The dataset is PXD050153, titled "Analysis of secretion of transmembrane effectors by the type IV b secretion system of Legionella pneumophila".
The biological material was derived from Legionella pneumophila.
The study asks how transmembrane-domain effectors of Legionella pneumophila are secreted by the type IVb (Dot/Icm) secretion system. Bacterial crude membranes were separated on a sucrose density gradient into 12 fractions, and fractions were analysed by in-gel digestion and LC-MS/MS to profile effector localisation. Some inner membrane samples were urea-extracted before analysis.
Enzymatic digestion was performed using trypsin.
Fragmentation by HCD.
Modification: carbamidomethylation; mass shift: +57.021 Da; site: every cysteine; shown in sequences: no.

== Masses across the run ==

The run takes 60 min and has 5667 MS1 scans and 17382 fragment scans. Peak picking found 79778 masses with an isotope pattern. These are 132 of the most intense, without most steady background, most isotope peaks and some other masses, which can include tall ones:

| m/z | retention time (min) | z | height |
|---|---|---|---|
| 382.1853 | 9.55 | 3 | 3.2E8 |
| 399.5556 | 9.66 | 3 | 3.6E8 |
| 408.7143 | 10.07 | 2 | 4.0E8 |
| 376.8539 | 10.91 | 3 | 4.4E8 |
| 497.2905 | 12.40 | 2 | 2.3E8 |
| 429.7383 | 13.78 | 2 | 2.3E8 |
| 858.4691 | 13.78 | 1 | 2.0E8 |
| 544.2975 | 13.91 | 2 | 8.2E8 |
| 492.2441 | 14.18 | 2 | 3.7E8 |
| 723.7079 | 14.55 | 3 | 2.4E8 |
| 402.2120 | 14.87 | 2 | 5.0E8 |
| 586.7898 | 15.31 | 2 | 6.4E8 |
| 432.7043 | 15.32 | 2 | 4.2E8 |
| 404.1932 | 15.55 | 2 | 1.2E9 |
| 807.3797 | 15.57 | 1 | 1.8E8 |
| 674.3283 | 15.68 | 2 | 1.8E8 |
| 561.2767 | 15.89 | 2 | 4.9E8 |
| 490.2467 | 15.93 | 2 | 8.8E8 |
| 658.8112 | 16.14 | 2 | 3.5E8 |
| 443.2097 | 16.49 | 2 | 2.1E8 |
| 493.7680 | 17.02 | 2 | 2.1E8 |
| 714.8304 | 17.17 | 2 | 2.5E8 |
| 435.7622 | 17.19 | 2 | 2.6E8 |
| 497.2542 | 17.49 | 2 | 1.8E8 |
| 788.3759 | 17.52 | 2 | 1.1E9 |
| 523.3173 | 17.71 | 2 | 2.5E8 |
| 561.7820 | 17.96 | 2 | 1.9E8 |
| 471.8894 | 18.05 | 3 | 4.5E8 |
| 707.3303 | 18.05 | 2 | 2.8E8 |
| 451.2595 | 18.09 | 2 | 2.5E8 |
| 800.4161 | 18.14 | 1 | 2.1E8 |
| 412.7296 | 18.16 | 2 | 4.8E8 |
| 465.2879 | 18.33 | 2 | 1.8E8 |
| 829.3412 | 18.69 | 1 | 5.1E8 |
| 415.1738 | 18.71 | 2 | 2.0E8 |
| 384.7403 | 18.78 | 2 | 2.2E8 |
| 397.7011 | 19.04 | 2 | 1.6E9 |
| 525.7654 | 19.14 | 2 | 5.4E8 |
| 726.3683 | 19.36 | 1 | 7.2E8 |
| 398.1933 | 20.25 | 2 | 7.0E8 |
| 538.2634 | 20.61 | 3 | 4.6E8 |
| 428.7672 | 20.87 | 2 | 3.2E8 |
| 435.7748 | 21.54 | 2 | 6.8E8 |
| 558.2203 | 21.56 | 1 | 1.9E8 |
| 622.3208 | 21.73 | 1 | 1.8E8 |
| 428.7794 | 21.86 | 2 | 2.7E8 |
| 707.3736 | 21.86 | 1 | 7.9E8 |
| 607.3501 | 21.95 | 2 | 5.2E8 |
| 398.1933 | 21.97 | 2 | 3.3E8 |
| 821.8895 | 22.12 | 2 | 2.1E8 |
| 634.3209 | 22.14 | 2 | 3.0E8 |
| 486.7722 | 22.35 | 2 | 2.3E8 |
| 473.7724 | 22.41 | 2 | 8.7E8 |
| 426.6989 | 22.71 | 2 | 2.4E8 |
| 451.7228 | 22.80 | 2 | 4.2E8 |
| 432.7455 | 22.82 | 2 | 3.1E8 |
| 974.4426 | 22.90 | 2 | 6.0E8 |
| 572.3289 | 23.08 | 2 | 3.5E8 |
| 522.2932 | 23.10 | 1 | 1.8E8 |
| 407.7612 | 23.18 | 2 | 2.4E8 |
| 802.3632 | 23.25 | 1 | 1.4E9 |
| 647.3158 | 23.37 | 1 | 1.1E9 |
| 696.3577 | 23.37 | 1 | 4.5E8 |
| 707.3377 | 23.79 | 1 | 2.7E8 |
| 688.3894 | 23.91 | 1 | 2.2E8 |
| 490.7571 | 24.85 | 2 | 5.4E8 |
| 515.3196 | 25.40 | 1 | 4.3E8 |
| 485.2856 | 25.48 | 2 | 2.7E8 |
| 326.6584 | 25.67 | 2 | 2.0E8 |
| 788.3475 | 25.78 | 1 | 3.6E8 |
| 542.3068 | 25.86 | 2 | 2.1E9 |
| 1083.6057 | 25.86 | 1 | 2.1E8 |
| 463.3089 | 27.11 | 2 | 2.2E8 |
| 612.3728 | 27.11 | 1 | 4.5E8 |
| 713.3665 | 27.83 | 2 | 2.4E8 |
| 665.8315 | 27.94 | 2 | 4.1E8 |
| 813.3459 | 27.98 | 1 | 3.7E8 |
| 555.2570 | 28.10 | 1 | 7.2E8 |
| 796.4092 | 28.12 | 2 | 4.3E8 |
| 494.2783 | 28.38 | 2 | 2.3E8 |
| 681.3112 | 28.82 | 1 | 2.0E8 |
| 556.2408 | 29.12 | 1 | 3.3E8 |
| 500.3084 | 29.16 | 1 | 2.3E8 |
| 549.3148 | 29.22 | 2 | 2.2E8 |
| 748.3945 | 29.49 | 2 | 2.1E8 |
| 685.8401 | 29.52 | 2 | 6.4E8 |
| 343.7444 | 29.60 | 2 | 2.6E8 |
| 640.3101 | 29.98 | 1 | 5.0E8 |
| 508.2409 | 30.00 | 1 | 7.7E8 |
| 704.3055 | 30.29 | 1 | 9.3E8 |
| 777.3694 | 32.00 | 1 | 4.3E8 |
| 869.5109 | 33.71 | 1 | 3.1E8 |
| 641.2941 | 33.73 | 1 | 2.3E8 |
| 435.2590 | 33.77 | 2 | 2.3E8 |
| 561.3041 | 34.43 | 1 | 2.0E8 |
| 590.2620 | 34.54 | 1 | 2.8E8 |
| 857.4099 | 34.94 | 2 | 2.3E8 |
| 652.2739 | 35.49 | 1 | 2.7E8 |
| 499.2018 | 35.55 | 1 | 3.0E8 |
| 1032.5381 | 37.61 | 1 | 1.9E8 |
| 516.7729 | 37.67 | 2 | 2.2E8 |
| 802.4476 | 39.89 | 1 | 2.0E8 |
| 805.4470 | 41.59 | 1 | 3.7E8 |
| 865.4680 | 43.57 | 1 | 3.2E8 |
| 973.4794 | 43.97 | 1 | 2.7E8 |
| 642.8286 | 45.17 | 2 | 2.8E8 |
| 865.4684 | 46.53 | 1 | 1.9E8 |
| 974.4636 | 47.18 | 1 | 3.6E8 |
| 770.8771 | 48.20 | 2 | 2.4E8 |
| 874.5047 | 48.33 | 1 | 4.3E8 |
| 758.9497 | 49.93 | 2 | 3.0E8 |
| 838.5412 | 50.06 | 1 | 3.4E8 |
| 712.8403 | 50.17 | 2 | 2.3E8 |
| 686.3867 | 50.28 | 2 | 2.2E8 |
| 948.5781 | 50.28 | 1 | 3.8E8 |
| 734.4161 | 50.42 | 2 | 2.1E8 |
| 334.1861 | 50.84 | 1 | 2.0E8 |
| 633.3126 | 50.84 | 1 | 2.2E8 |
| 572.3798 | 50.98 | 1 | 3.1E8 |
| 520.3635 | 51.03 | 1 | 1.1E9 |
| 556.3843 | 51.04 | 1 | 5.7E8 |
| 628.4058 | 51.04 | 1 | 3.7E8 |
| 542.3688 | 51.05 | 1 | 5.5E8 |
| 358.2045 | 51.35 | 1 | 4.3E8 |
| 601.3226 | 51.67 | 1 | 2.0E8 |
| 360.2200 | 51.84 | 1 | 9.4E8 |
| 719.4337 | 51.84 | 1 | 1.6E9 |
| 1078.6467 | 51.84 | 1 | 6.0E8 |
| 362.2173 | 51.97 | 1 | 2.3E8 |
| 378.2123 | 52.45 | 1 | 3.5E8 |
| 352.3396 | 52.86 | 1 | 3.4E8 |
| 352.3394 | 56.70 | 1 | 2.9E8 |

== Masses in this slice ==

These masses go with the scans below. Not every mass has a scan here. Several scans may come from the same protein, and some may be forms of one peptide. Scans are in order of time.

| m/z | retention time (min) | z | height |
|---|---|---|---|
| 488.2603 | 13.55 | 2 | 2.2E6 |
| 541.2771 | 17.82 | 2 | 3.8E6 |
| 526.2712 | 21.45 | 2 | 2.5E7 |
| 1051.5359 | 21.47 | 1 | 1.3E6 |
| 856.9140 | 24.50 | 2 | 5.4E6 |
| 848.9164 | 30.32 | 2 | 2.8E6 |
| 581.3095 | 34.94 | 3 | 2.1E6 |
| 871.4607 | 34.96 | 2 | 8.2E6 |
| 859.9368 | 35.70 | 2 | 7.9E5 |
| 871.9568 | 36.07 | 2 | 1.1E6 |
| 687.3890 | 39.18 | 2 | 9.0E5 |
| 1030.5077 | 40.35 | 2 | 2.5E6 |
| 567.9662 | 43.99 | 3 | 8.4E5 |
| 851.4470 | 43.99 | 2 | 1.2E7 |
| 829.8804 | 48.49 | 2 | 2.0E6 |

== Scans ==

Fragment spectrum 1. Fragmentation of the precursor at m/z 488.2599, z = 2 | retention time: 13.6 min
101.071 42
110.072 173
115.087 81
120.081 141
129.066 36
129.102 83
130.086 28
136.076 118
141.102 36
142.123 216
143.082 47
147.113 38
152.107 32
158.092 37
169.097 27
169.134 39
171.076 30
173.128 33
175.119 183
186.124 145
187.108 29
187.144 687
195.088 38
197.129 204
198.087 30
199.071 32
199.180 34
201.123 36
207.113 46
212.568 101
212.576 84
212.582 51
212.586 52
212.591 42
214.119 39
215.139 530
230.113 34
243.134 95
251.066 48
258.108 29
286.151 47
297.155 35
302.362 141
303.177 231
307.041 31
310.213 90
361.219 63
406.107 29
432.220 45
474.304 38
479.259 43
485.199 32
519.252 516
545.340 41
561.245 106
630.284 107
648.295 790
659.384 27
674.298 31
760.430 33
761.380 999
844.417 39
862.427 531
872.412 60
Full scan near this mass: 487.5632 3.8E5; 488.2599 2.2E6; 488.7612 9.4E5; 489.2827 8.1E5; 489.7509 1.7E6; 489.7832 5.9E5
Leading candidate: ITIESEQR
Probability correct: 0.99
Protein: NADH-quinone oxidoreductase subunit I (nuoI, Q5ZRU6)
Interpreted peaks: y1 175.12; y2 303.18; y3 432.22; y4 519.25; y5 648.30; y6 761.38; y7 862.43; b2 215.14; y1-17 158.09; y2-17 286.15; y5-18 630.28; y7-18 844.42; b2-18 197.13; b3-18 310.21; a2 187.14; p-18^2+ 479.26; int(EQ-28) 230.11; int(IE) 243.13; int(EQ) 258.11; imm. Q 101.07

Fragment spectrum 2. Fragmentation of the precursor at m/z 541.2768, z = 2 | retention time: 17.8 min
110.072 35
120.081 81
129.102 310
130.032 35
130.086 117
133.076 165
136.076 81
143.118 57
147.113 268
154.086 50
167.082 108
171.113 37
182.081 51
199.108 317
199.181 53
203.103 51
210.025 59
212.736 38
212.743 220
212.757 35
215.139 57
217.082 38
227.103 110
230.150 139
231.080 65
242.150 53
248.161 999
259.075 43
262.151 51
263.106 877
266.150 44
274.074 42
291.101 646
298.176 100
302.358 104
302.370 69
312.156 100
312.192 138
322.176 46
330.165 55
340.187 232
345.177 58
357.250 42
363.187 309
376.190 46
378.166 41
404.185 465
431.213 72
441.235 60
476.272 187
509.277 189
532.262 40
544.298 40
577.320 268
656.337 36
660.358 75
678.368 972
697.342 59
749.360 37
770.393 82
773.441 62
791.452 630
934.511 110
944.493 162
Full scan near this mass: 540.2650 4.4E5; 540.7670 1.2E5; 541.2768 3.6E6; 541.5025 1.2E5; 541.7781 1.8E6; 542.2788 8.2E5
Leading candidate: M(+15.99)E(+14.02)ITTIDTK
Probability correct: 0.90
Protein: Large ribosomal subunit protein uL4 (rplD, Q5ZYP2)
Interpreted peaks: y1 147.11; y2 248.16; y3 363.19; y4 476.27; y5 577.32; y6 678.37; y7 791.45; y8 934.51; b2 291.10; b3 404.19; y1-18 129.10; y1-17 130.09; y2-18 230.15; y3-18 345.18; y6-18 660.36; y7-18 773.44; b2-64 227.10; b3-64 340.19; b4-64 441.24; b7-64 770.39; a2 263.11; a3 376.19; p-64^2+ 509.28; int(TT) 203.10; int(IT) 215.14; int(DT) 217.08; int(TID-18) 312.16; int(TID) 330.17; int(TTID) 431.21

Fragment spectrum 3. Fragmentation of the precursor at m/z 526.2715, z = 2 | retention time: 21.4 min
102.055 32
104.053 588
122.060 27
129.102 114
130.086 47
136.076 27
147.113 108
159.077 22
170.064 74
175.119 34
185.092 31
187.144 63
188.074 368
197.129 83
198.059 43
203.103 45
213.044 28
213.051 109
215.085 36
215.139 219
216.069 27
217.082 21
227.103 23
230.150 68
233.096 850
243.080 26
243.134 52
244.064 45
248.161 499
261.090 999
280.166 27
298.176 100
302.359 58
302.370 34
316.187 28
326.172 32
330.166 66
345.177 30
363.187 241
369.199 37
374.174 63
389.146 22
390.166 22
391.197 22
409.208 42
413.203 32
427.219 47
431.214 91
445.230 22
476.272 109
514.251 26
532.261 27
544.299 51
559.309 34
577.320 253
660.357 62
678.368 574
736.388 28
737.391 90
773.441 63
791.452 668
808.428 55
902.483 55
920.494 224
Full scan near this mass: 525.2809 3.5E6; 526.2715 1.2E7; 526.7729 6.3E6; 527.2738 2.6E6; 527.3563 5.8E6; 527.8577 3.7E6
Relative to scan 2, the neutral mass is about 30.01 Da lighter. The peaks in common include scan 2's y1, y2, y3, y4, y5, y6 and y7. Shifted by that mass: that scan's b2 to 261.09, b3 to 374.17.
Leading candidate: MEITTIDTK
Probability correct: 0.99
Protein: Large ribosomal subunit protein uL4 (rplD, Q5ZYP2)
Interpreted peaks: y1 147.11; y2 248.16; y3 363.19; y4 476.27; y5 577.32; y6 678.37; y7 791.45; y8 920.49; b2 261.09; b3 374.17; y1-18 129.10; y1-17 130.09; y2-18 230.15; y3-18 345.18; y5-18 559.31; y6-18 660.36; y7-18 773.44; y8-18 902.48; b2-18 243.08; a2 233.10; int(TT-18) 185.09; int(IT-28) 187.14; int(IT-18) 197.13; int(TT) 203.10; int(IT) 215.14; int(DT) 217.08; int(EI) 243.13; int(ITT-18) 298.18; int(ITT) 316.19; int(TID) 330.17; int(TTID) 431.21; int(EITT) 445.23; imm. E 102.06; imm. M 104.05

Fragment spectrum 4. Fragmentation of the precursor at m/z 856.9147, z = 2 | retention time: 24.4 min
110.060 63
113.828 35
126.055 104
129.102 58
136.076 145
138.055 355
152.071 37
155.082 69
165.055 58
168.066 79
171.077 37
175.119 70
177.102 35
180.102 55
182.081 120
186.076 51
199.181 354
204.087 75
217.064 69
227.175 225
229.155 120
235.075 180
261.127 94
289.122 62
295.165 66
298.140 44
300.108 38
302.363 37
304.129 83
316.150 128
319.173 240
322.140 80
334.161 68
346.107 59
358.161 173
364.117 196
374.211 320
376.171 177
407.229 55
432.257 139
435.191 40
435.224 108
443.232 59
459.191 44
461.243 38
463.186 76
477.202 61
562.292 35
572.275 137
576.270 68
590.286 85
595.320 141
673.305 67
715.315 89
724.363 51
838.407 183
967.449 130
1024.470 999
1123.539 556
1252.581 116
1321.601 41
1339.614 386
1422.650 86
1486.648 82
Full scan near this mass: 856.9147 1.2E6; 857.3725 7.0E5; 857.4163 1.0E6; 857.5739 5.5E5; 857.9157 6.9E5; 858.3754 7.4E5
Leading candidate: IIM(+15.99)SEVGENEYLGSR
Probability correct: 0.99
Protein: Large ribosomal subunit protein uL4 (rplD, Q5ZYP2)
Interpreted peaks: y1 175.12; y3 319.17; y4 432.26; y5 595.32; y6 724.36; y7 838.41; y8 967.45; y9 1024.47; y10 1123.54; y11 1252.58; y12 1339.61; y13 1486.65; b2 227.18; b3 374.21; b4 461.24; b5 590.29; y12-18 1321.60; y13-64 1422.65; b4-18 443.23; b5-18 572.28; a2 199.18; a5 562.29; int(M(+15.99)S-18) 217.06; int(M(+15.99)S) 235.08; int(IM(+15.99)) 261.13; int(SEV-18) 298.14; int(SEV) 316.15; int(M(+15.99)SE-18) 346.11; int(M(+15.99)SE) 364.12; int(M(+15.99)SEV) 463.19; int(IM(+15.99)SE) 477.20; imm. Y 136.08

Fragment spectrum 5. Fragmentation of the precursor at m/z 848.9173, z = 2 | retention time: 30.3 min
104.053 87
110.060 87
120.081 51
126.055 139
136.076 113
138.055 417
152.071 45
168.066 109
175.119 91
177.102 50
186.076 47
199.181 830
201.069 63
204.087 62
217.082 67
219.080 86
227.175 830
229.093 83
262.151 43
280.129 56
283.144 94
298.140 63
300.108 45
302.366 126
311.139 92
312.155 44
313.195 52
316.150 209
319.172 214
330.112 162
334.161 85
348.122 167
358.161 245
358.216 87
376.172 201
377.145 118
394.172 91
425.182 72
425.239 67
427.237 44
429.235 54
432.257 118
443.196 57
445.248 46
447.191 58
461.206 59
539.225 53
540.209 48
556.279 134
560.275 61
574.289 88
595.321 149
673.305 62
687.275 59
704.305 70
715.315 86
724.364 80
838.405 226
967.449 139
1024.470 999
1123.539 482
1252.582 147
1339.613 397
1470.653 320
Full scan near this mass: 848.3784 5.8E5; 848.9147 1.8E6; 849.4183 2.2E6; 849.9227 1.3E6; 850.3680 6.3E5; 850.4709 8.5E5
Compared with scan 4, the neutral mass is about 15.99 Da lighter. The peaks in common include that scan's y5, y6, y7, y8, y9, y10, y11 and y12. Moved by the same mass: scan 4's b3 to 358.22, b4 to 445.25, b5 to 574.29, y13 to 1470.65.
Leading candidate: IIMSEVGENEYLGSR
Probability correct: 0.99
Protein: Large ribosomal subunit protein uL4 (rplD, Q5ZYP2)
Interpreted peaks: y1 175.12; y2 262.15; y3 319.17; y4 432.26; y5 595.32; y6 724.36; y7 838.41; y8 967.45; y9 1024.47; y10 1123.54; y11 1252.58; y12 1339.61; y13 1470.65; b2 227.18; b3 358.22; b4 445.25; b5 574.29; b4-18 427.24; b5-18 556.28; a2 199.18; int(MS-18) 201.07; int(SE) 217.08; int(MS) 219.08; int(SEV-18) 298.14; int(SEV) 316.15; int(MSE-18) 330.11; int(MSE) 348.12; int(MSEV) 447.19; int(IMSE) 461.21; imm. M 104.05; imm. Y 136.08

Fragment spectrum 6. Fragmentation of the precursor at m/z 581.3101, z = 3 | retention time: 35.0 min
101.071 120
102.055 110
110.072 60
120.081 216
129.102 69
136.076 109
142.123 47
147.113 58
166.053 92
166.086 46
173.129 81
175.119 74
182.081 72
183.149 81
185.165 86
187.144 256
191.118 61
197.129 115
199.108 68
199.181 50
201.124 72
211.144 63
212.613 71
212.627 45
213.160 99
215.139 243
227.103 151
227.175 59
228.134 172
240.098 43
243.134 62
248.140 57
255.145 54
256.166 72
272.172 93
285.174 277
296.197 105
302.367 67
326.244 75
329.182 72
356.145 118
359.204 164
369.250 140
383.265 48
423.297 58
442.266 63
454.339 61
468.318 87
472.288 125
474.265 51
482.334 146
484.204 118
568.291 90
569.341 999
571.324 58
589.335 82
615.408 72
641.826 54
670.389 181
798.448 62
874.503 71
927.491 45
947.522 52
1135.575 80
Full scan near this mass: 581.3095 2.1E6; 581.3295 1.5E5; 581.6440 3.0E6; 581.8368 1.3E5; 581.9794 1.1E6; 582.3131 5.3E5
Leading candidate: ITVQFPEEQTPLSPR
Probability correct: 0.99
Protein: NADH-quinone oxidoreductase subunit I (nuoI, Q5ZRU6)
Interpreted peaks: y1 175.12; y2 272.17; y3 359.20; y4 472.29; y5 569.34; y5^2+ 285.17; y6 670.39; y7 798.45; y8 927.49; b2 215.14; b4 442.27; b5 589.34; y2-17 255.15; y4-17^2+ 228.13; y10-18 1135.58; y10-18^2+ 568.29; y11-18^2+ 641.83; b2-18 197.13; b3-18 296.20; b5-18 571.32; a2 187.14; int(TV-28) 173.13; int(PL-28) 183.15; int(TP) 199.11; int(TV) 201.12; int(PL) 211.14; int(PE) 227.10; int(TVQ) 329.18; int(PEE) 356.15; int(PEEQ) 484.20; imm. Q 101.07; imm. E 102.06; imm. F 120.08

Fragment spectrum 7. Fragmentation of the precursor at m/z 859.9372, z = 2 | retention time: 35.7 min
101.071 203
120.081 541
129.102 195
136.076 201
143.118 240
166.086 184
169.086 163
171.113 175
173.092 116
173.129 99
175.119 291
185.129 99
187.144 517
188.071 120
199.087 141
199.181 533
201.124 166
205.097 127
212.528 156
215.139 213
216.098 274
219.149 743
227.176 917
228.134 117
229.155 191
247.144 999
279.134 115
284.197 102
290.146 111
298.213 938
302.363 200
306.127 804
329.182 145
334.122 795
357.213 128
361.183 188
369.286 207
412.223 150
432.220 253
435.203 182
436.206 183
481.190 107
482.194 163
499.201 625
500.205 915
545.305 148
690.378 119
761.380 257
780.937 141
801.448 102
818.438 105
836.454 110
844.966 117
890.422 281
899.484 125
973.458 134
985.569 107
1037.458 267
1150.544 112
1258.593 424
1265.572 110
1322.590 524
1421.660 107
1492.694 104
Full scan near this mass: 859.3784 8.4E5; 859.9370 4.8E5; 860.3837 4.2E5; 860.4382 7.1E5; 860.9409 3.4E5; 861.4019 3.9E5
Leading candidate: LLAVGDLM(+15.99)ESQ(+0.98)LAADR
Probability correct: 0.98
Protein: NADH-quinone oxidoreductase subunit I (nuoI, Q5ZRU6)
Interpreted peaks: y1 175.12; y2 290.15; y3 361.18; y4 432.22; y5 545.31; y7 761.38; y8 890.42; y9 1037.46; y10 1150.54; y11 1265.57; y12 1322.59; y13 1421.66; y14 1492.69; b2 227.18; b3 298.21; y9-64 973.46; y12-64 1258.59; a2 199.18; int(AVG) 228.13; int(LAV) 284.20

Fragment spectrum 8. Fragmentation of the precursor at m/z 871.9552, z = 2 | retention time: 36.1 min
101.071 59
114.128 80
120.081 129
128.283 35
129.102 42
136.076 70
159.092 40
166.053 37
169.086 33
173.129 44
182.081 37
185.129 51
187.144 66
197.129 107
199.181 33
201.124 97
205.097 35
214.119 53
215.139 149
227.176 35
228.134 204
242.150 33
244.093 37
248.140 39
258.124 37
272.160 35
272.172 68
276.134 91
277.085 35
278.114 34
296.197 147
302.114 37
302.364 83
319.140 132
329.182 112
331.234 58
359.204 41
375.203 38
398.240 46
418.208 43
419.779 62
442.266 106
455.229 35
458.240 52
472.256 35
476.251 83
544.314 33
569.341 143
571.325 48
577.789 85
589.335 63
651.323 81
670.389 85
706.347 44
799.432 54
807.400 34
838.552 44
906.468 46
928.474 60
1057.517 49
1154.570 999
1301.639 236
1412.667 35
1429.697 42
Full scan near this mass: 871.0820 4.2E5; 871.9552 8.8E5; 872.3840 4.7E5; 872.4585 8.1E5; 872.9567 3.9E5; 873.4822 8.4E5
Relative to scan 6, this peptide measures about 0.99 Da heavier. The peaks in common include that scan's b2, b4, b5, y2, y3, y5 and y6. Moved by the same mass: that scan's y7 to 799.43, y8 to 928.47.
Leading candidate: ITVQFPEEQ(+0.98)TPLSPR
Probability correct: 0.99
Protein: NADH-quinone oxidoreductase subunit I (nuoI, Q5ZRU6)
Interpreted peaks: y2 272.17; y3 359.20; y5 569.34; y6 670.39; y7 799.43; y8 928.47; y9 1057.52; y10 1154.57; y10^2+ 577.79; y11 1301.64; y11^2+ 651.32; y12 1429.70; b2 215.14; b4 442.27; b5 589.34; y12-17 1412.67; y12-18^2+ 706.35; b2-18 197.13; b3-18 296.20; b5-18 571.33; a2 187.14; int(TV-28) 173.13; int(TV) 201.12; int(VQ) 228.13; int(QF-28) 248.14; int(QF) 276.13; int(TVQ) 329.18; int(VQF) 375.20; int(VQFP) 472.26; int(TVQF) 476.25; imm. Q 101.07; imm. F 120.08

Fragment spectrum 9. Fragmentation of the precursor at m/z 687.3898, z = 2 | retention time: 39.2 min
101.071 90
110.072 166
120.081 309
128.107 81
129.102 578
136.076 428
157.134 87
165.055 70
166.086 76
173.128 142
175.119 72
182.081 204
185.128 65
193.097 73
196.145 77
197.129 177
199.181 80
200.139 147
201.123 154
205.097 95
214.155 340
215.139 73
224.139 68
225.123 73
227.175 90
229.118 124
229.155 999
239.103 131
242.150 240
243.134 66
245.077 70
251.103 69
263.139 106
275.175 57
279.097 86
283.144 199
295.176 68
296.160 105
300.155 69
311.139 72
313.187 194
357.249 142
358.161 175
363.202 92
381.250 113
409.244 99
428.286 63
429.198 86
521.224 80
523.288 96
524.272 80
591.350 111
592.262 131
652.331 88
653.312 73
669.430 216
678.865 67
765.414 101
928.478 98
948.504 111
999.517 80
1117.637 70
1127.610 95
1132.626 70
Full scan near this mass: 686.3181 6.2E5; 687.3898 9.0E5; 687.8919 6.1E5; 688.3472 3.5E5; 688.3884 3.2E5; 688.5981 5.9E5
Leading candidate: QLAIDEIYAKPL
Probability correct: 0.99
Protein: Uncharacterized protein (I8Y58_001909, A0AAN5KRQ0)
Interpreted peaks: y2 229.16; y3 357.25; y4 428.29; y5 591.35; y8 948.50; y10 1132.63; b2 242.15; b3 313.19; b2-18 224.14; b2-17 225.12; b3-18 295.18; b3-17 296.16; b4-17 409.24; b5-18 523.29; b5-17 524.27; b6-18 652.33; b6-17 653.31; b7-18 765.41; b8-18 928.48; b9-18 999.52; b10-18 1127.61; a1 101.07; a2 214.16; int(LA-28) 157.13; int(LA) 185.13; int(AK) 200.14; int(ID-28) 201.12; int(EI-28) 215.14; int(ID) 229.12; int(EI) 243.13; int(DE) 245.08; int(AID) 300.16; int(IDE) 358.16; int(YAK) 363.20; int(AIDE) 429.20; int(DEIY) 521.22; imm. Y 136.08

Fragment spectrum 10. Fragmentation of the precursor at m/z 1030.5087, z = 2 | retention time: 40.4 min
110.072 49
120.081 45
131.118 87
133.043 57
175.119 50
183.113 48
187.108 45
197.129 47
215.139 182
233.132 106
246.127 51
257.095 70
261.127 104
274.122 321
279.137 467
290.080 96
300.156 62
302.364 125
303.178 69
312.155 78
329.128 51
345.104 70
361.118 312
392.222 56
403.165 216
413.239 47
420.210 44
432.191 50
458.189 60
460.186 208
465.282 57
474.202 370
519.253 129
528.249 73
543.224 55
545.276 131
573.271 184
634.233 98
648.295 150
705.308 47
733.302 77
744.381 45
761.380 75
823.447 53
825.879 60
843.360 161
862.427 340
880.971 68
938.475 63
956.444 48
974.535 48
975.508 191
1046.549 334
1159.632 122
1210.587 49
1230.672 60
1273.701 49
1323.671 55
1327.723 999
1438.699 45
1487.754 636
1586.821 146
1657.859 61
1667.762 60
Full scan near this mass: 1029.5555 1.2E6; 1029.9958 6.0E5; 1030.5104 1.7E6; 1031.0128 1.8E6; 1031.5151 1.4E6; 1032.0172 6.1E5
Relative to scan 1, this peptide measures about 1084.50 Da heavier. Recurring here: that scan's y1, y2, y4, y5, y6 and y7.
Leading candidate: LCEAVCPALAITIESEQR
Probability correct: 0.99
Protein: NADH-quinone oxidoreductase subunit I (nuoI, Q5ZRU6)
Interpreted peaks: y1 175.12; y2 303.18; y4 519.25; y5 648.30; y6 761.38; y7 862.43; y8 975.51; y9 1046.55; y10 1159.63; y11 1230.67; y12 1327.72; y13 1487.75; y13^2+ 744.38; y14 1586.82; y15 1657.86; b2 274.12; b3 403.17; b4 474.20; b5 573.27; b6 733.30; a2 246.13; a5 545.28; a6 705.31; int(IT-18) 197.13; int(IT) 215.14; int(CE) 290.08; int(EAV) 300.16; int(CPA) 329.13; int(CEA) 361.12; int(CEAV) 460.19; imm. C(cam) 133.04

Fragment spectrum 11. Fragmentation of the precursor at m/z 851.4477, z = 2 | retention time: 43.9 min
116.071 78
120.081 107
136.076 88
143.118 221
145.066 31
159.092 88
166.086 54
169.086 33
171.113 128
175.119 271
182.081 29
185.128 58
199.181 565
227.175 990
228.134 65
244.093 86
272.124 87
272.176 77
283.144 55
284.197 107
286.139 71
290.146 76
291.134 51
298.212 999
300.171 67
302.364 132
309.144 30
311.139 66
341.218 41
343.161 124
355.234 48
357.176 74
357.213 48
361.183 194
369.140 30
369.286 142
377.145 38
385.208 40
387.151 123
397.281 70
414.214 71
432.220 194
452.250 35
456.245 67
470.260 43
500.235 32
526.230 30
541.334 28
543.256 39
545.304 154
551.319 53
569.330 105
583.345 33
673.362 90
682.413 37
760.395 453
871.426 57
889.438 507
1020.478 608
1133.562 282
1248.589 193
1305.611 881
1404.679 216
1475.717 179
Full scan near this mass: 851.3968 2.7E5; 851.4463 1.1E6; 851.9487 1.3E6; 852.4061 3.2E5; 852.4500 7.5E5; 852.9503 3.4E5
Relative to scan 7, the neutral mass is about 16.98 Da lighter. Recurring here: that scan's b2, b3, y1, y2, y3, y4 and y5. Moved by the same mass: scan 7's y9 to 1020.48, y10 to 1133.56, y11 to 1248.59, y12 to 1305.61, y13 to 1404.68.
Leading candidate: LLAVGDLMESQLAADR
Probability correct: 0.99
Protein: NADH-quinone oxidoreductase subunit I (nuoI, Q5ZRU6)
Interpreted peaks: y1 175.12; y2 290.15; y3 361.18; y4 432.22; y5 545.30; y6 673.36; y7 760.40; y8 889.44; y9 1020.48; y10 1133.56; y11 1248.59; y12 1305.61; y13 1404.68; y14 1475.72; b2 227.18; b3 298.21; b4 397.28; b6 569.33; b7 682.41; y4-18 414.21; y8-18 871.43; b6-18 551.32; a2 199.18; a4 369.29; a6 541.33; int(AV-28) 143.12; int(AV) 171.11; int(LA) 185.13; int(AVG) 228.13; int(VGD) 272.12; int(LAV) 284.20; int(GDL) 286.14; int(LAVG) 341.22; int(AVGD) 343.16; int(VGDL) 385.21

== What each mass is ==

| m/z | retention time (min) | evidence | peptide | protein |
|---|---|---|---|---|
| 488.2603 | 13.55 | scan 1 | ITIESEQR | nuoI |
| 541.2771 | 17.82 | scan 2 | M(+15.99)E(+14.02)ITTIDTK | rplD |
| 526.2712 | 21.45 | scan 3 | MEITTIDTK | rplD |
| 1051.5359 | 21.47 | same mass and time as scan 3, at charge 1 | MEITTIDTK | rplD |
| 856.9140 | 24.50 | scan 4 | IIM(+15.99)SEVGENEYLGSR | rplD |
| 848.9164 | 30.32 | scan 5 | IIMSEVGENEYLGSR | rplD |
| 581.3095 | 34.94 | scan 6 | ITVQFPEEQTPLSPR | nuoI |
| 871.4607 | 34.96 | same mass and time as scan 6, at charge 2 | ITVQFPEEQTPLSPR | nuoI |
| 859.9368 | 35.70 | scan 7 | LLAVGDLM(+15.99)ESQ(+0.98)LAADR | nuoI |
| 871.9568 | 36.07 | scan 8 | ITVQFPEEQ(+0.98)TPLSPR | nuoI |
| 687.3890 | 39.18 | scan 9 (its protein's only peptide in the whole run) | QLAIDEIYAKPL | Uncharacterized protein (A0AAN5KRQ0) (rests on one peptide) |
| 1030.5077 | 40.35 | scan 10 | LCEAVCPALAITIESEQR | nuoI |
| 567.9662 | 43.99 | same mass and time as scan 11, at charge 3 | LLAVGDLMESQLAADR | nuoI |
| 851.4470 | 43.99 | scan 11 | LLAVGDLMESQLAADR | nuoI |
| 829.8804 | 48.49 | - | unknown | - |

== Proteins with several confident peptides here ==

- Scans 1, 6, 7, 8, 10 and 11: 4 peptides of NADH-quinone oxidoreductase subunit I (nuoI, Q5ZRU6). These scans cover residues 36-50, 72-89 and 144-159 of its 166 residues.
- Scans 2, 3, 4 and 5: 2 peptides of Large ribosomal subunit protein uL4 (rplD, Q5ZYP2). These scans cover residues 2-10 and 149-163 of its 202 residues.